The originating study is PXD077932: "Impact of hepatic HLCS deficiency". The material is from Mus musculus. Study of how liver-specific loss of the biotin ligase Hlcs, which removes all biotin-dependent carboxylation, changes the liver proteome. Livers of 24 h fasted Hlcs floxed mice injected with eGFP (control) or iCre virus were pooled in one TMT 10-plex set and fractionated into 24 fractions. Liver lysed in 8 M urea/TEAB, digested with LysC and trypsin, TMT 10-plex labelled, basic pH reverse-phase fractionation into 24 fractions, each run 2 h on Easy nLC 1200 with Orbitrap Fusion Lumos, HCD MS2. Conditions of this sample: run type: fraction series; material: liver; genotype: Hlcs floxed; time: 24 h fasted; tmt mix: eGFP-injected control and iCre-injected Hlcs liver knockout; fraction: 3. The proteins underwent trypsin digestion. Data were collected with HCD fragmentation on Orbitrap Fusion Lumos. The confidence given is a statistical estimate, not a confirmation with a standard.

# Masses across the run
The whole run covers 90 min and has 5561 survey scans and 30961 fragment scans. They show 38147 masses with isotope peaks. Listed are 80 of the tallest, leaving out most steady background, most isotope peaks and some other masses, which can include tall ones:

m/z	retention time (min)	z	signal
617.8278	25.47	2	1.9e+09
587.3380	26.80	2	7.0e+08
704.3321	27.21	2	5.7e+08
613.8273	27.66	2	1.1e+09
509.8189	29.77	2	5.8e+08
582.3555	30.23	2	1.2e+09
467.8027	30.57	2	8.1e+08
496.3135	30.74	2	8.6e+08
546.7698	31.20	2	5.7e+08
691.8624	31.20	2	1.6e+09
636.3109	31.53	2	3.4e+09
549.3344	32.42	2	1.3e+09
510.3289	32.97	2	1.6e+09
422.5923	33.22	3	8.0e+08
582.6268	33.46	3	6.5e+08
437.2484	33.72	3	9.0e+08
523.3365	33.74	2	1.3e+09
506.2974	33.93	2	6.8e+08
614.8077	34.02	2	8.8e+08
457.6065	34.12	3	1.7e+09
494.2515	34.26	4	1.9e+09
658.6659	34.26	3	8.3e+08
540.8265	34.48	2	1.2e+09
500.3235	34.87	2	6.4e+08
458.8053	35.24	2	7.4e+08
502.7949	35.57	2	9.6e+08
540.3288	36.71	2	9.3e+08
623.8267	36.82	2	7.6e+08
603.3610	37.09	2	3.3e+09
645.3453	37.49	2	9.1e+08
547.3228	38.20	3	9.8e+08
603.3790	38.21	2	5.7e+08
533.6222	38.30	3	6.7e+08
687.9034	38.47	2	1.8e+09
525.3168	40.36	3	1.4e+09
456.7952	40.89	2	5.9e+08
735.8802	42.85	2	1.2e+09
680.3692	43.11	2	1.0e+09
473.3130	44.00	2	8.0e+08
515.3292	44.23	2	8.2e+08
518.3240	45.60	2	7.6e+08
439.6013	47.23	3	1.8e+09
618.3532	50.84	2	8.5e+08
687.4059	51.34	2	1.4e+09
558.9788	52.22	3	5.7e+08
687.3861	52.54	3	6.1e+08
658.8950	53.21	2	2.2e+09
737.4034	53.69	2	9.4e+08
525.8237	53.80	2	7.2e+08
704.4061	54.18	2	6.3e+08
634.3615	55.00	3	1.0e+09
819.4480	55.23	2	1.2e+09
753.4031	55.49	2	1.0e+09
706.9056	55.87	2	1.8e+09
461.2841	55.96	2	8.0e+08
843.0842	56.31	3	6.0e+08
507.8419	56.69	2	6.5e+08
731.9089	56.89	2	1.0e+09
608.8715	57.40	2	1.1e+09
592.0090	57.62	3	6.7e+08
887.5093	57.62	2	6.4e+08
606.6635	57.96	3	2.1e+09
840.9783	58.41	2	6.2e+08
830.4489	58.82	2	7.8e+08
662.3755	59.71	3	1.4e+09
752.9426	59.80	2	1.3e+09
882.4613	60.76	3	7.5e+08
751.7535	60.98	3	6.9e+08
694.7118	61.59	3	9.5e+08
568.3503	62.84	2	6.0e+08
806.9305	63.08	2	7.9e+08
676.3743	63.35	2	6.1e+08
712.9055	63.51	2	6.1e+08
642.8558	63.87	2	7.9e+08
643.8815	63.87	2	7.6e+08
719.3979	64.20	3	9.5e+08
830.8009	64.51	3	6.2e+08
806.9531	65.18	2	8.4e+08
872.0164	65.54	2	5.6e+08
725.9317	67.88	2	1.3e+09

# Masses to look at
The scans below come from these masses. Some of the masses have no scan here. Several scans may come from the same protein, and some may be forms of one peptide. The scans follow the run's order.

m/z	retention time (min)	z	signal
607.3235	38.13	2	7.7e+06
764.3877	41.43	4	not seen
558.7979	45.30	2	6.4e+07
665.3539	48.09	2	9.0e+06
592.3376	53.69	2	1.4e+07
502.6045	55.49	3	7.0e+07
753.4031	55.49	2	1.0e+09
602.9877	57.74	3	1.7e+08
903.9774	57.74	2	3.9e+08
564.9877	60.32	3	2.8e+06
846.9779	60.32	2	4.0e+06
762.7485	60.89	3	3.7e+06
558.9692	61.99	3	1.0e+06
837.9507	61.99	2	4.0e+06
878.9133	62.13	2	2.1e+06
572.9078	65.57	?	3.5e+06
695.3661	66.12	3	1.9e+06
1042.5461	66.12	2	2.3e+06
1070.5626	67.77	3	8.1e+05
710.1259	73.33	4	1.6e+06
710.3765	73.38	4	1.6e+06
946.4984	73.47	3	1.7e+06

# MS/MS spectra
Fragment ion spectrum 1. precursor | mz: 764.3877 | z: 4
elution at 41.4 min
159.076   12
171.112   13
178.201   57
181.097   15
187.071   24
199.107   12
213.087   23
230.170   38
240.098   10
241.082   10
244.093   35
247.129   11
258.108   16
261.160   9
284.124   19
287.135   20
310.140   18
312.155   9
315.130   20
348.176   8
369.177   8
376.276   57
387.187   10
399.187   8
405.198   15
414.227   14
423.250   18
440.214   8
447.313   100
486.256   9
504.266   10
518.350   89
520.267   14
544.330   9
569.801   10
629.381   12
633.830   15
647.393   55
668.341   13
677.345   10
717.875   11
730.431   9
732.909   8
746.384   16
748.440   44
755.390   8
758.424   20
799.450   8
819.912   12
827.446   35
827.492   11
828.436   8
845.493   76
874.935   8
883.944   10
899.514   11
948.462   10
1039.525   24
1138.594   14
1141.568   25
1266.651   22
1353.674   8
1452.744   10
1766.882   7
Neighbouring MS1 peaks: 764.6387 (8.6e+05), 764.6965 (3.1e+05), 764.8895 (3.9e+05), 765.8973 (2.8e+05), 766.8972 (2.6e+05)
Best candidate: GEGAPGEEGK(tmt)PDVQSVGEQEPTEAAK(tmt) 99%
Source protein: Zinc finger CCCH domain-containing protein 18 (Zc3h18, Q0P678)
Fragment matches:
159.076   12 = a2+
171.112   13 = int. PT-CO
178.201   57 = none
181.097   15 = int. PT-H2O
187.071   24 = b2+
199.107   12 = int. PT
213.087   23 = int. PD
230.170   38 = intact tag
240.098   10 = int. EQ-H2O
241.082   10 = none
244.093   35 = b3+
247.129   11 = none
258.108   16 = int. EQ
261.160   9 = none
284.124   19 = int. PGE
287.135   20 = a4+
310.140   18 = none
312.155   9 = int. PDV
315.130   20 = b4+
348.176   8 = none
369.177   8 = none
376.276   57 = y1+
387.187   10 = none
399.187   8 = int. PTEA
405.198   15 = none
414.227   14 = none
423.250   18 = y6++
440.214   8 = int. PDVQ
447.313   100 = y2+
486.256   9 = none
504.266   10 = none
518.350   89 = y3+
520.267   14 = none
544.330   9 = int. EGK(tmt)
569.801   10 = none
629.381   12 = y4-H2O+
633.830   15 = none
647.393   55 = y4+
668.341   13 = none
677.345   10 = none
717.875   11 = y24++++
730.431   9 = y5-H2O+
732.909   8 = none
746.384   16 = none
748.440   44 = y5+
755.390   8 = none
758.424   20 = none
799.450   8 = none
819.912   12 = none
827.446   35 = int. PGEEGK(tmt)
827.492   11 = none
828.436   8 = none
845.493   76 = y6+
874.935   8 = b16-H2O++
883.944   10 = b16++
899.514   11 = none
948.462   10 = none
1039.525   24 = none
1138.594   14 = none
1141.568   25 = b10+
1266.651   22 = none
1353.674   8 = none
1452.744   10 = none
1766.882   7 = b16+

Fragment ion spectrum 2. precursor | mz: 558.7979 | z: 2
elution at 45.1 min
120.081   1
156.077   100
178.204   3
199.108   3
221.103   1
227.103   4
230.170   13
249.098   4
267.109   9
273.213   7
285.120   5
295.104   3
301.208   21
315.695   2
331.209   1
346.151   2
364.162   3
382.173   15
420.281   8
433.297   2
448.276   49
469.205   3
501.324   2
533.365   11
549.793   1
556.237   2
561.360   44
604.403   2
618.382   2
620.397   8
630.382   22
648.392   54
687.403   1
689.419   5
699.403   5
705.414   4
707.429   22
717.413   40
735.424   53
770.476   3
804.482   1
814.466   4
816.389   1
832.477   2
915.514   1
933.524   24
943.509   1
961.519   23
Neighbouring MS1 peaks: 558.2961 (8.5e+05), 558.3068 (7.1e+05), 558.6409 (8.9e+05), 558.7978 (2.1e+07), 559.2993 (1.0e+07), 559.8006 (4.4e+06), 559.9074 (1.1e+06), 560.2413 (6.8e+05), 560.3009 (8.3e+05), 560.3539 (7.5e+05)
Best candidate: (tmt)-AFLSSPEH 99%
Source protein: Glutathione S-transferase P 1 (Gstp1, P19157) (or a close relative)
Fragment matches:
120.081   1 = Imm-F
156.077   100 = y1+
178.204   3 = none
199.108   3 = int. PE-CO
221.103   1 = none
227.103   4 = int. PE
230.170   13 = intact tag
249.098   4 = none
267.109   9 = y2-H2O+
273.213   7 = a1+
285.120   5 = y2+
295.104   3 = none
301.208   21 = b1+
315.695   2 = none
331.209   1 = none
346.151   2 = none
364.162   3 = y3-H2O+
382.173   15 = y3+
420.281   8 = a2+
433.297   2 = none
448.276   49 = b2+
469.205   3 = y4+
501.324   2 = none
533.365   11 = a3+
549.793   1 = precursor-H2O++
556.237   2 = y5+
561.360   44 = b3+
604.403   2 = none
618.382   2 = none
620.397   8 = a4+
630.382   22 = b4-H2O+
648.392   54 = b4+
687.403   1 = none
689.419   5 = none
699.403   5 = none
705.414   4 = none
707.429   22 = a5+
717.413   40 = b5-H2O+
735.424   53 = b5+
770.476   3 = none
804.482   1 = a6+
814.466   4 = b6-H2O+
816.389   1 = y7+
832.477   2 = b6+
915.514   1 = none
933.524   24 = a7+
943.509   1 = b7-H2O+
961.519   23 = b7+

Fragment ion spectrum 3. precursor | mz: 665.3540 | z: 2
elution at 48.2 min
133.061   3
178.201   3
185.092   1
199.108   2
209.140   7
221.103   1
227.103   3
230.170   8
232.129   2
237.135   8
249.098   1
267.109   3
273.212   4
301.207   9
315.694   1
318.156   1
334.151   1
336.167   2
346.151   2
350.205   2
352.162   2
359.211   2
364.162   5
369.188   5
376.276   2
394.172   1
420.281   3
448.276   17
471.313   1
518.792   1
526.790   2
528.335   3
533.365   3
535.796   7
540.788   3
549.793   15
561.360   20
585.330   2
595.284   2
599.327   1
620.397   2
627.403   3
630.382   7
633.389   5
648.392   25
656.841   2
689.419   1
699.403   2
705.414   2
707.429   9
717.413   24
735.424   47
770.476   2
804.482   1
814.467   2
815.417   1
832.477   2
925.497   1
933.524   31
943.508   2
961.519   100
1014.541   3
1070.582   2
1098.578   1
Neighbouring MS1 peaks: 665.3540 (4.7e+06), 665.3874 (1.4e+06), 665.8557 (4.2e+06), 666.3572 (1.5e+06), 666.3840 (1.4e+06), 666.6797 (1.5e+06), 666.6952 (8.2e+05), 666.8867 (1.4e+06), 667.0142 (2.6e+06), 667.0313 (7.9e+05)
Against scan 2, this peptide measures about 213.11 Da heavier. The peaks in common include that scan's b1+, b2+, b3+, b4+, b5+, b6+ and b7+. Shifted by that mass: scan 2's y1+ to 369.188 (y3+ here), y3+ to 595.284 (y5+ here).
Best candidate: (tmt)-AFLSSPEHVN 99%
Source protein: Glutathione S-transferase P 1 (Gstp1, P19157) (or a close relative)
Fragment matches:
133.061   3 = y1+
178.201   3 = none
185.092   1 = int. SP
199.108   2 = int. PE-CO
209.140   7 = int. HV-CO
221.103   1 = none
227.103   3 = int. PE
230.170   8 = intact tag
232.129   2 = y2+
237.135   8 = int. HV
249.098   1 = int. EH-H2O
267.109   3 = int. EH
273.212   4 = a1+
301.207   9 = b1+
315.694   1 = none
318.156   1 = none
334.151   1 = none
336.167   2 = none
346.151   2 = int. PEH-H2O
350.205   2 = none
352.162   2 = y3-NH3+
359.211   2 = none
364.162   5 = int. PEH
369.188   5 = y3+
376.276   2 = none
394.172   1 = none
420.281   3 = a2+
448.276   17 = b2+
471.313   1 = none
518.792   1 = none
526.790   2 = none
528.335   3 = none
533.365   3 = a3+
535.796   7 = none
540.788   3 = b8-H2O++
549.793   15 = b8++
561.360   20 = b3+
585.330   2 = none
595.284   2 = y5+
599.327   1 = b9++
620.397   2 = a4+
627.403   3 = none
630.382   7 = b4-H2O+
633.389   5 = none
648.392   25 = b4+
656.841   2 = precursor-NH3++
689.419   1 = none
699.403   2 = none
705.414   2 = none
707.429   9 = a5+
717.413   24 = b5-H2O+
735.424   47 = b5+
770.476   2 = none
804.482   1 = a6+
814.467   2 = b6-H2O+
815.417   1 = none
832.477   2 = b6+
925.497   1 = none
933.524   31 = a7+
943.508   2 = b7-H2O+
961.519   100 = b7+
1014.541   3 = none
1070.582   2 = a8+
1098.578   1 = b8+

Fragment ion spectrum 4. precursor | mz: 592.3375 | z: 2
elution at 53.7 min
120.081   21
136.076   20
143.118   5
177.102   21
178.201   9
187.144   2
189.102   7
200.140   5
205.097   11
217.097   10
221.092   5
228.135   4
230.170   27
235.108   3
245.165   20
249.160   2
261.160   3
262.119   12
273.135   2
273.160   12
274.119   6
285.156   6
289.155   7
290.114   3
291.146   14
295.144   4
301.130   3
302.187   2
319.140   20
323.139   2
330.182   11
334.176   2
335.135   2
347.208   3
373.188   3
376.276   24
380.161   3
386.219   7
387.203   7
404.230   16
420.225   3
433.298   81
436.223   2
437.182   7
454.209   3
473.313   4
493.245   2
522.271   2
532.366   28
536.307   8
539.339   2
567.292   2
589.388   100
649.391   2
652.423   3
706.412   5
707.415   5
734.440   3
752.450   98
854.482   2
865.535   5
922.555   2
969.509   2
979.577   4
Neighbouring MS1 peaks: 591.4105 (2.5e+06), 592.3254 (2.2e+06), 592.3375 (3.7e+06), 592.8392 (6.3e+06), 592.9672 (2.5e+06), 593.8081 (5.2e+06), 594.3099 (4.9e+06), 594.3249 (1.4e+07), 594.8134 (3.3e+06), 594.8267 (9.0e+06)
Best candidate: GFGGIYGVGK(tmt) 99%
Source protein: Probable aminopeptidase NPEPL1 (Npepl1, Q6NSR8)
Fragment matches:
120.081   21 = Imm-F
136.076   20 = Imm-Y
143.118   5 = none
177.102   21 = a2+
178.201   9 = none
187.144   2 = none
189.102   7 = none
200.140   5 = none
205.097   11 = b2+
217.097   10 = none
221.092   5 = int. YG
228.135   4 = int. GGI
230.170   27 = intact tag
235.108   3 = none
245.165   20 = none
249.160   2 = none
261.160   3 = none
262.119   12 = b3+
273.135   2 = none
273.160   12 = none
274.119   6 = none
285.156   6 = none
289.155   7 = none
290.114   3 = none
291.146   14 = a4+
295.144   4 = none
301.130   3 = b4-H2O+
302.187   2 = none
319.140   20 = b4+
323.139   2 = none
330.182   11 = none
334.176   2 = int. GIY
335.135   2 = none
347.208   3 = none
373.188   3 = none
376.276   24 = y1+
380.161   3 = none
386.219   7 = none
387.203   7 = none
404.230   16 = none
420.225   3 = none
433.298   81 = y2+
436.223   2 = none
437.182   7 = none
454.209   3 = none
473.313   4 = none
493.245   2 = none
522.271   2 = none
532.366   28 = y3+
536.307   8 = none
539.339   2 = none
567.292   2 = none
589.388   100 = y4+
649.391   2 = none
652.423   3 = none
706.412   5 = none
707.415   5 = none
734.440   3 = none
752.450   98 = y5+
854.482   2 = none
865.535   5 = y6+
922.555   2 = y7+
969.509   2 = none
979.577   4 = y8+

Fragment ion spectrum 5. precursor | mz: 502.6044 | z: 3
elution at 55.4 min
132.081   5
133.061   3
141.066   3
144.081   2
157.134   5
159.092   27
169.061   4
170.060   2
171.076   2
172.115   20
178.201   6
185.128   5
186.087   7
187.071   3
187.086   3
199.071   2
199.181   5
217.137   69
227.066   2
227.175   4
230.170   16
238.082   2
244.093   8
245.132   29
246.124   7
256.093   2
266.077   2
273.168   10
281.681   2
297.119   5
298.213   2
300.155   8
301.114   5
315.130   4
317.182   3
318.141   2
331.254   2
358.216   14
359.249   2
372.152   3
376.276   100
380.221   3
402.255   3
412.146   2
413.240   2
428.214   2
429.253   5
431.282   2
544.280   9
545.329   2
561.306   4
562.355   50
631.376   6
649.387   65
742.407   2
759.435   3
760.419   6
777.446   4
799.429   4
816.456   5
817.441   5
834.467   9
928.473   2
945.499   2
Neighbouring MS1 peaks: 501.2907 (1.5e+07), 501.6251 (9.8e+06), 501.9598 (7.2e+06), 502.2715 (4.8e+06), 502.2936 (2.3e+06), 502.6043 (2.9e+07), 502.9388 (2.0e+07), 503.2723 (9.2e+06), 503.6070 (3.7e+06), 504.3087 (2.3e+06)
Best candidate: MLLADQGQSWK(tmt) 99%
Source protein: Glutathione S-transferase P 1 (Gstp1, P19157) (or a close relative)
Fragment matches:
132.081   5 = none
133.061   3 = none
141.066   3 = none
144.081   2 = none
157.134   5 = int. LA-CO
159.092   27 = Imm-W
169.061   4 = none
170.060   2 = none
171.076   2 = none
172.115   20 = none
178.201   6 = none
185.128   5 = int. LA
186.087   7 = int. QG
187.071   3 = int. AD
187.086   3 = none
199.071   2 = none
199.181   5 = int. LL-CO
217.137   69 = a2+
227.066   2 = none
227.175   4 = int. LL
230.170   16 = intact tag
238.082   2 = none
244.093   8 = int. DQ
245.132   29 = b2+
246.124   7 = none
256.093   2 = none
266.077   2 = none
273.168   10 = y2-NH3++
281.681   2 = y2++
297.119   5 = none
298.213   2 = int. LLA
300.155   8 = int. LAD
301.114   5 = int. DQG
315.130   4 = int. ADQ
317.182   3 = none
318.141   2 = none
331.254   2 = none
358.216   14 = b3+
359.249   2 = y1-NH3+
372.152   3 = int. ADQG
376.276   100 = y1+
380.221   3 = y4-H2O++
402.255   3 = none
412.146   2 = none
413.240   2 = int. LLAD
428.214   2 = int. LADQ
429.253   5 = b4+
431.282   2 = none
544.280   9 = b5+
545.329   2 = y2-NH3+
561.306   4 = none
562.355   50 = y2+
631.376   6 = y3-H2O+
649.387   65 = y3+
742.407   2 = none
759.435   3 = y4-H2O+
760.419   6 = y4-NH3+
777.446   4 = y4+
799.429   4 = none
816.456   5 = y5-H2O+
817.441   5 = y5-NH3+
834.467   9 = y5+
928.473   2 = none
945.499   2 = y6-NH3+

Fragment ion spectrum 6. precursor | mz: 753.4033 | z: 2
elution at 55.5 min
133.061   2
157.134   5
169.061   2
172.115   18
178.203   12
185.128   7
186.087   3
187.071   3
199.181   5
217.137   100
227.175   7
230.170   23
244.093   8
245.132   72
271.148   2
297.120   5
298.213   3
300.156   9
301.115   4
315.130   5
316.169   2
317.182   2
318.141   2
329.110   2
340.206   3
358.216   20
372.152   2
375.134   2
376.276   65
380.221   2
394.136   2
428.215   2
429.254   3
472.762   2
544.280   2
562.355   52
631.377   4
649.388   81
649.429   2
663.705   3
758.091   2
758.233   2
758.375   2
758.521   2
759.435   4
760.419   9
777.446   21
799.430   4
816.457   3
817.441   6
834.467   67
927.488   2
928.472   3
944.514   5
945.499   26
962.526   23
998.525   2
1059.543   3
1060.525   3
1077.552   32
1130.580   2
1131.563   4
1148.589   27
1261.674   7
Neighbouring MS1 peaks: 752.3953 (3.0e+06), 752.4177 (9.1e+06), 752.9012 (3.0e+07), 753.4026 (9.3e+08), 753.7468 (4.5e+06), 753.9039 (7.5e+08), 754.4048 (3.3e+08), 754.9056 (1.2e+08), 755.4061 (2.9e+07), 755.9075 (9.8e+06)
The same neutral mass as scan 5, at another charge and at about the same time. Shared peaks include that scan's b3+, b4+, b5+, y1+, y2+, y3+, y4+ and y5+.
Best candidate: MLLADQGQSWK(tmt) 99%
Source protein: Glutathione S-transferase P 1 (Gstp1, P19157) (or a close relative)
Fragment matches:
133.061   2 = none
157.134   5 = int. LA-CO
169.061   2 = none
172.115   18 = none
178.203   12 = none
185.128   7 = int. LA
186.087   3 = int. QG
187.071   3 = int. AD
199.181   5 = int. LL-CO
217.137   100 = a2+
227.175   7 = int. LL
230.170   23 = intact tag
244.093   8 = int. DQ
245.132   72 = b2+
271.148   2 = none
297.120   5 = none
298.213   3 = int. LLA
300.156   9 = int. LAD
301.115   4 = int. DQG
315.130   5 = int. ADQ
316.169   2 = none
317.182   2 = none
318.141   2 = none
329.110   2 = none
340.206   3 = b3-H2O+
358.216   20 = b3+
372.152   2 = int. ADQG
375.134   2 = none
376.276   65 = y1+
380.221   2 = none
394.136   2 = none
428.215   2 = int. LADQ
429.254   3 = b4+
472.762   2 = y6-H2O++
544.280   2 = b5+
562.355   52 = y2+
631.377   4 = y3-H2O+
649.388   81 = y3+
649.429   2 = none
663.705   3 = none
758.091   2 = none
758.233   2 = none
758.375   2 = none
758.521   2 = none
759.435   4 = y4-H2O+
760.419   9 = y4-NH3+
777.446   21 = y4+
799.430   4 = none
816.457   3 = y5-H2O+
817.441   6 = y5-NH3+
834.467   67 = y5+
927.488   2 = none
928.472   3 = none
944.514   5 = y6-H2O+
945.499   26 = y6-NH3+
962.526   23 = y6+
998.525   2 = none
1059.543   3 = y7-H2O+
1060.525   3 = y7-NH3+
1077.552   32 = y7+
1130.580   2 = y8-H2O+
1131.563   4 = y8-NH3+
1148.589   27 = y8+
1261.674   7 = y9+

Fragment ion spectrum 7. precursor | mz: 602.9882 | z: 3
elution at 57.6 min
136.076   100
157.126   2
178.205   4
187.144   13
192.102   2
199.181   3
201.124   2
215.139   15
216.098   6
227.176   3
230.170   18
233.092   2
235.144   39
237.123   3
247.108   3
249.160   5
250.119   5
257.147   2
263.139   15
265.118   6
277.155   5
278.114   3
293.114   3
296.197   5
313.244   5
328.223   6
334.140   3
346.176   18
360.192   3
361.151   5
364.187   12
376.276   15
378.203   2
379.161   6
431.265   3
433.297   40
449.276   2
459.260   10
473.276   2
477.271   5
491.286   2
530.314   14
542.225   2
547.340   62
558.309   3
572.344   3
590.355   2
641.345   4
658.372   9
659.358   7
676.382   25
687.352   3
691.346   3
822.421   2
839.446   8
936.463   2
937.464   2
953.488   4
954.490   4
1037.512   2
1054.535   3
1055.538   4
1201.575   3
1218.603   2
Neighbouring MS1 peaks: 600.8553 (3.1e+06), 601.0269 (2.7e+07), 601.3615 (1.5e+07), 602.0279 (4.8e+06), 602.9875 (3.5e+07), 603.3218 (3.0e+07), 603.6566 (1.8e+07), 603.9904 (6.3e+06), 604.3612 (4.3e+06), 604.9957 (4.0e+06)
Best candidate: YVTLIYTNYENGK(tmt) 99%
Source protein: Glutathione S-transferase P 1 (Gstp1, P19157)
Fragment matches:
136.076   100 = Imm-Y
157.126   2 = none
178.205   4 = none
187.144   13 = int. TL-CO
192.102   2 = none
199.181   3 = int. LI-CO
201.124   2 = int. VT
215.139   15 = int. TL
216.098   6 = int. TN
227.176   3 = int. LI
230.170   18 = intact tag
233.092   2 = none
235.144   39 = a2+
237.123   3 = int. YT-CO
247.108   3 = int. YT-H2O
249.160   5 = int. IY-CO
250.119   5 = int. NY-CO
257.147   2 = none
263.139   15 = b2+
265.118   6 = int. YT
277.155   5 = int. IY
278.114   3 = int. NY
293.114   3 = int. YE
296.197   5 = none
313.244   5 = none
328.223   6 = int. TLI
334.140   3 = none
346.176   18 = b3-H2O+
360.192   3 = int. IYT-H2O
361.151   5 = int. YTN-H2O
364.187   12 = b3+
376.276   15 = y1+
378.203   2 = int. IYT
379.161   6 = int. YTN
431.265   3 = none
433.297   40 = y2+
449.276   2 = a4+
459.260   10 = b4-H2O+
473.276   2 = none
477.271   5 = b4+
491.286   2 = int. TLIY
530.314   14 = y3-NH3+
542.225   2 = int. YTNY
547.340   62 = y3+
558.309   3 = none
572.344   3 = b5-H2O+
590.355   2 = b5+
641.345   4 = none
658.372   9 = y4-H2O+
659.358   7 = y4-NH3+
676.382   25 = y4+
687.352   3 = none
691.346   3 = none
822.421   2 = y5-NH3+
839.446   8 = y5+
936.463   2 = y6-NH3+
937.464   2 = y6-NH3+ iso1
953.488   4 = y6+
954.490   4 = y6+ iso1
1037.512   2 = y7-NH3+
1054.535   3 = y7+
1055.538   4 = y7+ iso1
1201.575   3 = none
1218.603   2 = none

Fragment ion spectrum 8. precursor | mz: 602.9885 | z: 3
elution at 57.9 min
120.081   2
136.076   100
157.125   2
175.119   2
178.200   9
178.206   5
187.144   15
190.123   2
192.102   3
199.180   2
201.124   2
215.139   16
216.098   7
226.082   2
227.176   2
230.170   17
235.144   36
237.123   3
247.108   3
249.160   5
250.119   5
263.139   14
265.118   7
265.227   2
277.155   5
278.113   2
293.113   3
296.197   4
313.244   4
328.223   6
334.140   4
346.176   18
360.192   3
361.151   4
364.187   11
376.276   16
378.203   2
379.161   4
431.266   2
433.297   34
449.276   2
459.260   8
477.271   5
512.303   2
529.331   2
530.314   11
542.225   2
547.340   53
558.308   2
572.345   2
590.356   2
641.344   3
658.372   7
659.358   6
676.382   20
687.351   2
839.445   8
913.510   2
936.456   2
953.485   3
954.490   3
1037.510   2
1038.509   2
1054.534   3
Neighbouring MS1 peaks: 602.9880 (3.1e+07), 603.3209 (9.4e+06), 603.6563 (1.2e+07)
The same precursor as scan 7 and at about the same time. The peaks in common include that scan's b5+, y1+, y2+, y3+, y4+, y5+, y6+ and y7+.
Best candidate: YVTLIYTNYENGK(tmt) 99%
Source protein: Glutathione S-transferase P 1 (Gstp1, P19157)
Fragment matches:
120.081   2 = none
136.076   100 = Imm-Y
157.125   2 = none
175.119   2 = none
178.200   9 = none
178.206   5 = none
187.144   15 = int. TL-CO
190.123   2 = none
192.102   3 = none
199.180   2 = int. LI-CO
201.124   2 = int. VT
215.139   16 = int. TL
216.098   7 = int. TN
226.082   2 = none
227.176   2 = int. LI
230.170   17 = intact tag
235.144   36 = a2+
237.123   3 = int. YT-CO
247.108   3 = int. YT-H2O
249.160   5 = int. IY-CO
250.119   5 = int. NY-CO
263.139   14 = b2+
265.118   7 = int. YT
265.227   2 = none
277.155   5 = int. IY
278.113   2 = int. NY
293.113   3 = int. YE
296.197   4 = none
313.244   4 = none
328.223   6 = int. TLI
334.140   4 = none
346.176   18 = b3-H2O+
360.192   3 = int. IYT-H2O
361.151   4 = int. YTN-H2O
364.187   11 = b3+
376.276   16 = y1+
378.203   2 = int. IYT
379.161   4 = int. YTN
431.266   2 = none
433.297   34 = y2+
449.276   2 = a4+
459.260   8 = b4-H2O+
477.271   5 = b4+
512.303   2 = none
529.331   2 = y3-H2O+
530.314   11 = y3-NH3+
542.225   2 = int. YTNY
547.340   53 = y3+
558.308   2 = none
572.345   2 = b5-H2O+
590.356   2 = b5+
641.344   3 = none
658.372   7 = y4-H2O+
659.358   6 = y4-NH3+
676.382   20 = y4+
687.351   2 = none
839.445   8 = y5+
913.510   2 = none
936.456   2 = y6-NH3+
953.485   3 = y6+
954.490   3 = y6+ iso1
1037.510   2 = y7-NH3+
1038.509   2 = y7-NH3+ iso1
1054.534   3 = y7+

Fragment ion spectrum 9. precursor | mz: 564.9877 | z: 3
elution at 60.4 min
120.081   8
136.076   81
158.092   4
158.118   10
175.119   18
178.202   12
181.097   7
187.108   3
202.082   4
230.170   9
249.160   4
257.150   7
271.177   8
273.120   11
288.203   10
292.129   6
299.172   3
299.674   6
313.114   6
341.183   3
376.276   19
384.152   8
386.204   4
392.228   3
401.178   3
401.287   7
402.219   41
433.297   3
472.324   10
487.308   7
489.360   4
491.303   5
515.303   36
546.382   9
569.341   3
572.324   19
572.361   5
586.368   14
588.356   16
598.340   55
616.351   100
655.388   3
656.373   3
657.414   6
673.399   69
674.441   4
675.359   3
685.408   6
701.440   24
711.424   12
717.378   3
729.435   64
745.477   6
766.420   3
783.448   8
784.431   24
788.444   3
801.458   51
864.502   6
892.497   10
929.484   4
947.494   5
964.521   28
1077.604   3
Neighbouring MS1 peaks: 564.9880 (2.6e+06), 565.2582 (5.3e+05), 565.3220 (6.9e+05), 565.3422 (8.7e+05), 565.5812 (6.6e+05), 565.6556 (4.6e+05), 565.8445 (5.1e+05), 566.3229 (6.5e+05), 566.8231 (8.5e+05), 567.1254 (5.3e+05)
Best candidate: (tmt)-GDLTLYQSNAILR 99%
Source protein: Glutathione S-transferase P 1 (Gstp1, P19157) (or a close relative)
Fragment matches:
120.081   8 = none
136.076   81 = Imm-Y
158.092   4 = y1-NH3+
158.118   10 = none
175.119   18 = y1+
178.202   12 = none
181.097   7 = none
187.108   3 = none
202.082   4 = int. SN
230.170   9 = intact tag
249.160   4 = none
257.150   7 = none
271.177   8 = y2-NH3+
273.120   11 = int. SNA
288.203   10 = y2+
292.129   6 = int. YQ
299.172   3 = int. NAI
299.674   6 = none
313.114   6 = none
341.183   3 = none
376.276   19 = none
384.152   8 = none
386.204   4 = int. SNAI
392.228   3 = y7-H2O++
401.178   3 = int. QSNA
401.287   7 = y3+
402.219   41 = b2+
433.297   3 = none
472.324   10 = y4+
487.308   7 = a3+
489.360   4 = none
491.303   5 = none
515.303   36 = b3+
546.382   9 = none
569.341   3 = y5-NH3+
572.324   19 = none
572.361   5 = none
586.368   14 = y5+
588.356   16 = a4+
598.340   55 = b4-H2O+
616.351   100 = b4+
655.388   3 = y6-H2O+
656.373   3 = y6-NH3+
657.414   6 = none
673.399   69 = y6+
674.441   4 = none
675.359   3 = none
685.408   6 = none
701.440   24 = a5+
711.424   12 = b5-H2O+
717.378   3 = none
729.435   64 = b5+
745.477   6 = none
766.420   3 = none
783.448   8 = y7-H2O+
784.431   24 = y7-NH3+
788.444   3 = none
801.458   51 = y7+
864.502   6 = a6+
892.497   10 = b6+
929.484   4 = none
947.494   5 = y8-NH3+
964.521   28 = y8+
1077.604   3 = y9+

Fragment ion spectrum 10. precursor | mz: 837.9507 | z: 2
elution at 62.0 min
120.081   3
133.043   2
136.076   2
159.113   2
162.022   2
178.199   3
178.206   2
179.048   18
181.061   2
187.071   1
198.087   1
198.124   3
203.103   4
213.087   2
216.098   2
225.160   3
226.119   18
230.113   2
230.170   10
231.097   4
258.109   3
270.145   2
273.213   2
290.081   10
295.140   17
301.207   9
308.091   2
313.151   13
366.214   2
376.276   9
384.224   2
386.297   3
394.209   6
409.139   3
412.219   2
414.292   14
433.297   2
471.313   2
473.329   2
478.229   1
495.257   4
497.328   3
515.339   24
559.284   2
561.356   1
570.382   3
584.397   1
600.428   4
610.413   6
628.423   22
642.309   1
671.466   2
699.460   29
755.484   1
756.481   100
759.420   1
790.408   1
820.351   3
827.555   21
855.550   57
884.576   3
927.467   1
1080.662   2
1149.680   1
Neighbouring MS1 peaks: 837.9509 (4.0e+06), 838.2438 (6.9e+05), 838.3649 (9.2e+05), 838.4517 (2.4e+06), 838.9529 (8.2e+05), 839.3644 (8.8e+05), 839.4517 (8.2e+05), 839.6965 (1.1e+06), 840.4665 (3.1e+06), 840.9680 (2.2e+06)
Best candidate: (tmt)-AITIAGVPQSVTEC(cam) 99%
Source protein: Poly(rC)-binding protein 1 (Pcbp1, P60335)
Fragment matches:
120.081   3 = none
133.043   2 = Imm-C(cam)
136.076   2 = none
159.113   2 = none
162.022   2 = none
178.199   3 = none
178.206   2 = none
179.048   18 = y1+
181.061   2 = none
187.071   1 = none
198.087   1 = int. QS-H2O
198.124   3 = int. PQ-CO
203.103   4 = int. TE-CO
213.087   2 = int. TE-H2O
216.098   2 = int. QS
225.160   3 = none
226.119   18 = int. PQ
230.113   2 = none
230.170   10 = intact tag
231.097   4 = int. TE
258.109   3 = none
270.145   2 = none
273.213   2 = a1+
290.081   10 = y2-H2O+
295.140   17 = int. PQS-H2O
301.207   9 = b1+
308.091   2 = y2+
313.151   13 = int. PQS
366.214   2 = none
376.276   9 = none
384.224   2 = none
386.297   3 = a2+
394.209   6 = none
409.139   3 = y3+
412.219   2 = int. VPQS
414.292   14 = b2+
433.297   2 = none
471.313   2 = none
473.329   2 = none
478.229   1 = none
495.257   4 = none
497.328   3 = b3-H2O+
515.339   24 = b3+
559.284   2 = none
561.356   1 = none
570.382   3 = none
584.397   1 = none
600.428   4 = a4+
610.413   6 = b4-H2O+
628.423   22 = b4+
642.309   1 = int. PQSVTE
671.466   2 = a5+
699.460   29 = b5+
755.484   1 = none
756.481   100 = b6+
759.420   1 = none
790.408   1 = none
820.351   3 = y7+
827.555   21 = a7+
855.550   57 = b7+
884.576   3 = none
927.467   1 = none
1080.662   2 = b9+
1149.680   1 = b10-H2O+

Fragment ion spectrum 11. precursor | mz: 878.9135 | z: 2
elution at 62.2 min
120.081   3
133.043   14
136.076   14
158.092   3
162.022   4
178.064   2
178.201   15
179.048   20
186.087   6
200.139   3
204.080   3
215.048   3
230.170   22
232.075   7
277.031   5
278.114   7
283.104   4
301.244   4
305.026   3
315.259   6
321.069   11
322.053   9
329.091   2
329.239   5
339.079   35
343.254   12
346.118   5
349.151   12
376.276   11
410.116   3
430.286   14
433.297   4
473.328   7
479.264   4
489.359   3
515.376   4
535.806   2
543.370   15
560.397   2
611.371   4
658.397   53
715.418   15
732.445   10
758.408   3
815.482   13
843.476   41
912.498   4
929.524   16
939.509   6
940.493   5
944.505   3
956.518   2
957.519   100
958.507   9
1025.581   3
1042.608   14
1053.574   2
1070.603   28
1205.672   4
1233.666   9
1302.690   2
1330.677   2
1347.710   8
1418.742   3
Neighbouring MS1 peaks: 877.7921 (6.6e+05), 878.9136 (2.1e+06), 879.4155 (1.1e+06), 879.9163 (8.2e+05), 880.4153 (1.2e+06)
Best candidate: (tmt)-LSLDGQNIYNAC(cam)C(cam) 99%
Source protein: Polypyrimidine tract-binding protein 1 (Ptbp1, P17225)
Fragment matches:
120.081   3 = none
133.043   14 = Imm-C(cam)
136.076   14 = Imm-Y
158.092   3 = int. GQ-CO
162.022   4 = none
178.064   2 = none
178.201   15 = none
179.048   20 = y1+
186.087   6 = int. GQ
200.139   3 = none
204.080   3 = int. AC(cam)-CO
215.048   3 = none
230.170   22 = intact tag
232.075   7 = int. AC(cam)
277.031   5 = none
278.114   7 = int. YN
283.104   4 = none
301.244   4 = none
305.026   3 = none
315.259   6 = a1+
321.069   11 = y2-H2O+
322.053   9 = none
329.091   2 = none
329.239   5 = none
339.079   35 = y2+
343.254   12 = b1+
346.118   5 = int. NAC(cam)
349.151   12 = int. YNA
376.276   11 = none
410.116   3 = y3+
430.286   14 = b2+
433.297   4 = none
473.328   7 = none
479.264   4 = none
489.359   3 = none
515.376   4 = a3+
535.806   2 = none
543.370   15 = b3+
560.397   2 = none
611.371   4 = none
658.397   53 = b4+
715.418   15 = b5+
732.445   10 = none
758.408   3 = none
815.482   13 = a6+
843.476   41 = b6+
912.498   4 = none
929.524   16 = a7+
939.509   6 = b7-H2O+
940.493   5 = b7-NH3+
944.505   3 = none
956.518   2 = none
957.519   100 = b7+
958.507   9 = none
1025.581   3 = none
1042.608   14 = a8+
1053.574   2 = b8-NH3+
1070.603   28 = b8+
1205.672   4 = a9+
1233.666   9 = b9+
1302.690   2 = none
1330.677   2 = b10-NH3+
1347.710   8 = b10+
1418.742   3 = b11+

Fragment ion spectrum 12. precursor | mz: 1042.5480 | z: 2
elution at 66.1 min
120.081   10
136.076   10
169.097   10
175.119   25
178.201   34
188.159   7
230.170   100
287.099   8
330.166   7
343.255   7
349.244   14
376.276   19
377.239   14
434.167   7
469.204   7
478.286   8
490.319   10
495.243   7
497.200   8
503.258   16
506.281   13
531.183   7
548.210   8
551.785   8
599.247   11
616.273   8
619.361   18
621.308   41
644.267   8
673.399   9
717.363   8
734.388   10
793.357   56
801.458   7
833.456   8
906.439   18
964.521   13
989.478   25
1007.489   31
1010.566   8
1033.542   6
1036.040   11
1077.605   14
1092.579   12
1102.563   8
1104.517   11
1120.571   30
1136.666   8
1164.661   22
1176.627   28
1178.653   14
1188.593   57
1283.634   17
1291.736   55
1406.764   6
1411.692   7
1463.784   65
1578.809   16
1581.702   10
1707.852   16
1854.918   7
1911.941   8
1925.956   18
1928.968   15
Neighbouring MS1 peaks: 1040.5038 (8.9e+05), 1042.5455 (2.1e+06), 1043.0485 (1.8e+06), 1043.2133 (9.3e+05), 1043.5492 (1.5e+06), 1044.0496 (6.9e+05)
Against scan 9, the neutral mass is about 391.14 Da heavier. Recurring here: that scan's y1+, y6+, y7+, y8+ and y9+. Moved by the same mass: scan 9's b2+ to 793.357 (b5+ here), b3+ to 906.439 (b6+ here), b4+ to 1007.489 (b7+ here), b5+ to 1120.571 (b8+ here), b6+ to 1283.634 (b9+ here).
Best candidate: (tmt)-FEDGDLTLYQSNAILR 99%
Source protein: Glutathione S-transferase P 1 (Gstp1, P19157) (or a close relative)
Fragment matches:
120.081   10 = Imm-F
136.076   10 = Imm-Y
169.097   10 = none
175.119   25 = y1+
178.201   34 = none
188.159   7 = none
230.170   100 = intact tag
287.099   8 = none
330.166   7 = int. DLT
343.255   7 = none
349.244   14 = a1+
376.276   19 = none
377.239   14 = b1+
434.167   7 = none
469.204   7 = none
478.286   8 = a2+
490.319   10 = none
495.243   7 = none
497.200   8 = none
503.258   16 = none
506.281   13 = b2+
531.183   7 = none
548.210   8 = none
551.785   8 = none
599.247   11 = none
616.273   8 = none
619.361   18 = none
621.308   41 = b3+
644.267   8 = none
673.399   9 = y6+
717.363   8 = none
734.388   10 = none
793.357   56 = b5+
801.458   7 = y7+
833.456   8 = none
906.439   18 = b6+
964.521   13 = y8+
989.478   25 = b7-H2O+
1007.489   31 = b7+
1010.566   8 = none
1033.542   6 = precursor-H2O++
1036.040   11 = none
1077.605   14 = y9+
1092.579   12 = a8+
1102.563   8 = b8-H2O+
1104.517   11 = none
1120.571   30 = b8+
1136.666   8 = none
1164.661   22 = none
1176.627   28 = none
1178.653   14 = y10+
1188.593   57 = none
1283.634   17 = b9+
1291.736   55 = y11+
1406.764   6 = y12+
1411.692   7 = b10+
1463.784   65 = y13+
1578.809   16 = y14+
1581.702   10 = none
1707.852   16 = y15+
1854.918   7 = none
1911.941   8 = none
1925.956   18 = none
1928.968   15 = none

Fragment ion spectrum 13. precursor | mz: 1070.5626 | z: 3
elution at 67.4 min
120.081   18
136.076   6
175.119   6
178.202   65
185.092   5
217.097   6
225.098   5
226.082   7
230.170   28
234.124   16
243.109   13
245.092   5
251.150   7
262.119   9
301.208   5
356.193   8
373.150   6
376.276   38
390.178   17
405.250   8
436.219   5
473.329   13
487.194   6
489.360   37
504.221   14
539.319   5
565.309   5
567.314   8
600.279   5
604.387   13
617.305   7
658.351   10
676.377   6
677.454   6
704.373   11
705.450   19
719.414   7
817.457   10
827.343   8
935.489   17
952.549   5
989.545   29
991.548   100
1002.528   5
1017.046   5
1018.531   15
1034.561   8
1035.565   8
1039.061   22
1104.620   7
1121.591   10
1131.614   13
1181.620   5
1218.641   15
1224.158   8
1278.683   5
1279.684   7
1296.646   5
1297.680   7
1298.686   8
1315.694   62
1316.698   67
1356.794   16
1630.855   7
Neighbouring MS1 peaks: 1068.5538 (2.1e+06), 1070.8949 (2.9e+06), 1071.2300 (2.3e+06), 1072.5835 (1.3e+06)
Best candidate: NFQNIFPPSATLHLSNIPPSVSEDDLK(tmt) 98%
Source protein: Polypyrimidine tract-binding protein 1 (Ptbp1, P17225)
Fragment matches:
120.081   18 = Imm-F
136.076   6 = none
175.119   6 = none
178.202   65 = none
185.092   5 = none
217.097   6 = none
225.098   5 = none
226.082   7 = none
230.170   28 = intact tag
234.124   16 = a2+
243.109   13 = none
245.092   5 = b2-NH3+
251.150   7 = none
262.119   9 = b2+
301.208   5 = none
356.193   8 = int. QNI
373.150   6 = b3-NH3+
376.276   38 = y1+
390.178   17 = b3+
405.250   8 = none
436.219   5 = none
473.329   13 = none
487.194   6 = b4-NH3+
489.360   37 = y2+
504.221   14 = b4+
539.319   5 = none
565.309   5 = none
567.314   8 = int. PPSATL
600.279   5 = b5-NH3+
604.387   13 = y3+
617.305   7 = b5+
658.351   10 = y10++
676.377   6 = none
677.454   6 = none
704.373   11 = none
705.450   19 = none
719.414   7 = y4+
817.457   10 = none
827.343   8 = none
935.489   17 = y6+
952.549   5 = none
989.545   29 = none
991.548   100 = none
1002.528   5 = none
1017.046   5 = none
1018.531   15 = none
1034.561   8 = y7+
1035.565   8 = y7+ iso1
1039.061   22 = y17-NH3++
1104.620   7 = none
1121.591   10 = y8+
1131.614   13 = none
1181.620   5 = b22++
1218.641   15 = y9+
1224.158   8 = none
1278.683   5 = none
1279.684   7 = none
1296.646   5 = none
1297.680   7 = y10-H2O+
1298.686   8 = y10-H2O+ iso1
1315.694   62 = y10+
1316.698   67 = y10+ iso1
1356.794   16 = none
1630.855   7 = none

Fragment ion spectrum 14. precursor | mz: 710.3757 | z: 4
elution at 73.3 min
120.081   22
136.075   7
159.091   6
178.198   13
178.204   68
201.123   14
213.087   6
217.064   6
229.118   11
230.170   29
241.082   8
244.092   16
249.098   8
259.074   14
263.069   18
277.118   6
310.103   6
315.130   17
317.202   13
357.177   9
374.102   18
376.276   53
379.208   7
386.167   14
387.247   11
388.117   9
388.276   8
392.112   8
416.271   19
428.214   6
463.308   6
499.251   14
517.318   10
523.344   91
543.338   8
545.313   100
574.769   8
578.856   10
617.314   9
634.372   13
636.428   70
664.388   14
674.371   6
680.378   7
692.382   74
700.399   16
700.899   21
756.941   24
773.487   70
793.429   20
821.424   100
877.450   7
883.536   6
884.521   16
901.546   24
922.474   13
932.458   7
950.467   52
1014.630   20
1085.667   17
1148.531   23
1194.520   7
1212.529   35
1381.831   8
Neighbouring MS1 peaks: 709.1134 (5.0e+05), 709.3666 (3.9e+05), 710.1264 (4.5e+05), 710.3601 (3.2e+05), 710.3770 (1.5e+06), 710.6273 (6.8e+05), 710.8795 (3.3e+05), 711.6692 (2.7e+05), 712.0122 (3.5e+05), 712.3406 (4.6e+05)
Best candidate: (tmt)-SVEFEEM(ox)DILDQAALQHLFK(tmt) picked at isotope +1 99%
Source protein: UDP-glucose 4-epimerase (Gale, Q8R059)
Fragment matches:
120.081   22 = Imm-F
136.075   7 = none
159.091   6 = none
178.198   13 = none
178.204   68 = none
201.123   14 = int. VE-CO
213.087   6 = none
217.064   6 = none
229.118   11 = int. VE
230.170   29 = intact tag
241.082   8 = none
244.092   16 = int. DQ
249.098   8 = none
259.074   14 = none
263.069   18 = int. M(ox)D
277.118   6 = int. EF
310.103   6 = none
315.130   17 = int. DQA
317.202   13 = b1+
357.177   9 = int. LDQ
374.102   18 = int. EM(ox)D-H2O
376.276   53 = y1+
379.208   7 = int. LQH
386.167   14 = int. DQAA
387.247   11 = y4++
388.117   9 = none
388.276   8 = a2+
392.112   8 = int. EM(ox)D
416.271   19 = b2+
428.214   6 = int. LDQA
463.308   6 = none
499.251   14 = none
517.318   10 = a3+
523.344   91 = y2+
543.338   8 = y7++
545.313   100 = b3+
574.769   8 = none
578.856   10 = y8++
617.314   9 = none
634.372   13 = y9-NH3++
636.428   70 = y3+
664.388   14 = a4+
674.371   6 = b4-H2O+
680.378   7 = none
692.382   74 = b4+
700.399   16 = y10++
700.899   21 = y10++ iso1
756.941   24 = y11++
773.487   70 = y4+
793.429   20 = a5+
821.424   100 = b5+
877.450   7 = none
883.536   6 = none
884.521   16 = y5-NH3+
901.546   24 = y5+
922.474   13 = a6+
932.458   7 = b6-H2O+
950.467   52 = b6+
1014.630   20 = y6+
1085.667   17 = y7+
1148.531   23 = b8-CH4SO+
1194.520   7 = b8-H2O+
1212.529   35 = b8+
1381.831   8 = none

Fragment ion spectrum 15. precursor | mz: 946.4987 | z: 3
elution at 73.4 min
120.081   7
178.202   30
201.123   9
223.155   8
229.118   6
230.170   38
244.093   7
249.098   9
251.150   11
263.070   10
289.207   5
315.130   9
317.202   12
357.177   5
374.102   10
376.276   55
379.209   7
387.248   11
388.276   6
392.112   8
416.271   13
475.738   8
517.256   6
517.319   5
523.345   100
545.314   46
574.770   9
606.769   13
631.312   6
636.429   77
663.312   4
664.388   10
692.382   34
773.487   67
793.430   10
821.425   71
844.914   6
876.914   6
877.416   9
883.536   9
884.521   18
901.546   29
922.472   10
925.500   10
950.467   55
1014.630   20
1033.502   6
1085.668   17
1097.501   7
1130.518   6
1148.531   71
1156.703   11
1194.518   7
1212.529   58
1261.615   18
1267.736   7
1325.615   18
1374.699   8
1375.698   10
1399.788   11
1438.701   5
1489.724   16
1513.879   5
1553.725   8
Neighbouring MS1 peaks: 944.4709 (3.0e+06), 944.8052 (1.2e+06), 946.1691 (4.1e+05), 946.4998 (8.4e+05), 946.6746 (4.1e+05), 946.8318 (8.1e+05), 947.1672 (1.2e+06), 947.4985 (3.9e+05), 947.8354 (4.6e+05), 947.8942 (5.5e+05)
Best candidate: (tmt)-SVEFEEM(ox)DILDQAALQHLFK(tmt) 99%
Source protein: UDP-glucose 4-epimerase (Gale, Q8R059)
Fragment matches:
120.081   7 = Imm-F
178.202   30 = none
201.123   9 = int. VE-CO
223.155   8 = int. HL-CO
229.118   6 = int. VE
230.170   38 = intact tag
244.093   7 = int. DQ
249.098   9 = none
251.150   11 = int. HL
263.070   10 = int. M(ox)D
289.207   5 = a1+
315.130   9 = int. DQA
317.202   12 = b1+
357.177   5 = int. LDQ
374.102   10 = int. EM(ox)D-H2O
376.276   55 = y1+
379.209   7 = int. LQH
387.248   11 = y4++
388.276   6 = a2+
392.112   8 = int. EM(ox)D
416.271   13 = b2+
475.738   8 = none
517.256   6 = none
517.319   5 = a3+
523.345   100 = y2+
545.314   46 = b3+
574.770   9 = none
606.769   13 = none
631.312   6 = none
636.429   77 = y3+
663.312   4 = none
664.388   10 = a4+
692.382   34 = b4+
773.487   67 = y4+
793.430   10 = a5+
821.425   71 = b5+
844.914   6 = none
876.914   6 = none
877.416   9 = none
883.536   9 = none
884.521   18 = y5-NH3+
901.546   29 = y5+
922.472   10 = a6+
925.500   10 = none
950.467   55 = b6+
1014.630   20 = y6+
1033.502   6 = b7-CH4SO+
1085.668   17 = y7+
1097.501   7 = b7+
1130.518   6 = none
1148.531   71 = b8-CH4SO+
1156.703   11 = y8+
1194.518   7 = b8-H2O+
1212.529   58 = b8+
1261.615   18 = b9-CH4SO+
1267.736   7 = y9-NH3+
1325.615   18 = b9+
1374.699   8 = b10-CH4SO+
1375.698   10 = b10-CH4SO+ iso1
1399.788   11 = y10+
1438.701   5 = b10+
1489.724   16 = b11-CH4SO+
1513.879   5 = none
1553.725   8 = b11+

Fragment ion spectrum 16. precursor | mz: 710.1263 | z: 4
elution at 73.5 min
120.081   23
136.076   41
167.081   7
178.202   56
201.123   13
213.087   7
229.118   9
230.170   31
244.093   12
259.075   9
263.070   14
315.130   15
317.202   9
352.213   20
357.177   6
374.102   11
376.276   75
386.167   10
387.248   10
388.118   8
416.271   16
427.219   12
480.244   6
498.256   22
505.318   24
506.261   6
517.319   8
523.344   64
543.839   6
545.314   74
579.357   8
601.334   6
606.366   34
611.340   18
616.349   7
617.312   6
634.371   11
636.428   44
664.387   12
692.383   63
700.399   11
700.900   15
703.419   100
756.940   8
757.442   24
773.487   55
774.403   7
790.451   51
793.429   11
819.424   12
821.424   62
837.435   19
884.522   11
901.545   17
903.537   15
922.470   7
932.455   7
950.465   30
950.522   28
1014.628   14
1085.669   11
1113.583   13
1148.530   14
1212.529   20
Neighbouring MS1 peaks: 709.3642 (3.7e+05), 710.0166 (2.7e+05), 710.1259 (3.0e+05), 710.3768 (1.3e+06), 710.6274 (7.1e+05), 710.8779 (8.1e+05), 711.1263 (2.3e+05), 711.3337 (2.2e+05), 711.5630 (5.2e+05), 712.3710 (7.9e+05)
The same neutral mass as scan 15, at another charge and at about the same time. Shared peaks include scan 15's y1+, y2+, y3+, y4+, y4++, y5+, y6+ and y7+.
Best candidate: (tmt)-SVEFEEM(ox)DILDQAALQHLFK(tmt) 99%
Source protein: UDP-glucose 4-epimerase (Gale, Q8R059)
Fragment matches:
120.081   23 = Imm-F
136.076   41 = none
167.081   7 = none
178.202   56 = none
201.123   13 = int. VE-CO
213.087   7 = none
229.118   9 = int. VE
230.170   31 = intact tag
244.093   12 = int. DQ
259.075   9 = none
263.070   14 = int. M(ox)D
315.130   15 = int. DQA
317.202   9 = b1+
352.213   20 = none
357.177   6 = int. LDQ
374.102   11 = none
376.276   75 = y1+
386.167   10 = int. DQAA
387.248   10 = y4++
388.118   8 = none
416.271   16 = b2+
427.219   12 = none
480.244   6 = none
498.256   22 = none
505.318   24 = none
506.261   6 = none
517.319   8 = a3+
523.344   64 = y2+
543.839   6 = none
545.314   74 = b3+
579.357   8 = none
601.334   6 = none
606.366   34 = none
611.340   18 = none
616.349   7 = none
617.312   6 = none
634.371   11 = y9-NH3++
636.428   44 = y3+
664.387   12 = a4+
692.383   63 = b4+
700.399   11 = y10++
700.900   15 = y10++ iso1
703.419   100 = none
756.940   8 = y11++
757.442   24 = none
773.487   55 = y4+
774.403   7 = none
790.451   51 = none
793.429   11 = a5+
819.424   12 = none
821.424   62 = b5+
837.435   19 = none
884.522   11 = y5-NH3+
901.545   17 = y5+
903.537   15 = none
922.470   7 = a6+
932.455   7 = b6-H2O+
950.465   30 = b6+
950.522   28 = none
1014.628   14 = y6+
1085.669   11 = y7+
1113.583   13 = none
1148.530   14 = b8-CH4SO+
1212.529   20 = b8+

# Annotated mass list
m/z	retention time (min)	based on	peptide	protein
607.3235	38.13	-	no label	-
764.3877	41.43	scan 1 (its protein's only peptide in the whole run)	GEGAPGEEGK(tmt)PDVQSVGEQEPTEAAK(tmt)	Zc3h18 (rests on one peptide)
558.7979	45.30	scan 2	(tmt)-AFLSSPEH	Gstp1 (or a close relative)
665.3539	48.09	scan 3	(tmt)-AFLSSPEHVN	Gstp1 (or a close relative)
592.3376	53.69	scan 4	GFGGIYGVGK(tmt)	Npepl1
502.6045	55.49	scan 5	MLLADQGQSWK(tmt)	Gstp1 (or a close relative)
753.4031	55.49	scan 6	MLLADQGQSWK(tmt)	Gstp1 (or a close relative)
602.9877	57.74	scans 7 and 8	YVTLIYTNYENGK(tmt)	Gstp1
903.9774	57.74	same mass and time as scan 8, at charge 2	YVTLIYTNYENGK(tmt)	Gstp1
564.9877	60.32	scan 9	(tmt)-GDLTLYQSNAILR	Gstp1 (or a close relative)
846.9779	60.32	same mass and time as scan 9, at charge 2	(tmt)-GDLTLYQSNAILR	Gstp1 (or a close relative)
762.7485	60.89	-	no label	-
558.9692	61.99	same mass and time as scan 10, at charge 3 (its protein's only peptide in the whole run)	(tmt)-AITIAGVPQSVTEC(cam)	Pcbp1 (rests on one peptide)
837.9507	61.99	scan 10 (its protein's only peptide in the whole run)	(tmt)-AITIAGVPQSVTEC(cam)	Pcbp1 (rests on one peptide)
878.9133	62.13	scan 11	(tmt)-LSLDGQNIYNAC(cam)C(cam)	Ptbp1
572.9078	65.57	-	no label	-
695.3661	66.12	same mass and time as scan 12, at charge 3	(tmt)-FEDGDLTLYQSNAILR	Gstp1 (or a close relative)
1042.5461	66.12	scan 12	(tmt)-FEDGDLTLYQSNAILR	Gstp1 (or a close relative)
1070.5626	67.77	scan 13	NFQNIFPPSATLHLSNIPPSVSEDDLK(tmt)	Ptbp1
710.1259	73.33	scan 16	(tmt)-SVEFEEM(ox)DILDQAALQHLFK(tmt)	Gale
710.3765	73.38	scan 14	(tmt)-SVEFEEM(ox)DILDQAALQHLFK(tmt) picked at isotope +1	Gale
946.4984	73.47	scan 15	(tmt)-SVEFEEM(ox)DILDQAALQHLFK(tmt)	Gale

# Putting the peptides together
- Scans 2, 3, 5, 6, 7, 8, 9 and 12: 6 peptides of Glutathione S-transferase P 1 (Gstp1, P19157). These scans cover residues 20-30, 56-71, 104-116 and 192-201 of its 210 residues. 5 of the peptides could also come from a close relative.
- Scans 11 and 13: 2 peptides of Polypyrimidine tract-binding protein 1 (Ptbp1, P17225). These scans cover residues 238-250 and 469-495 of its 555 residues.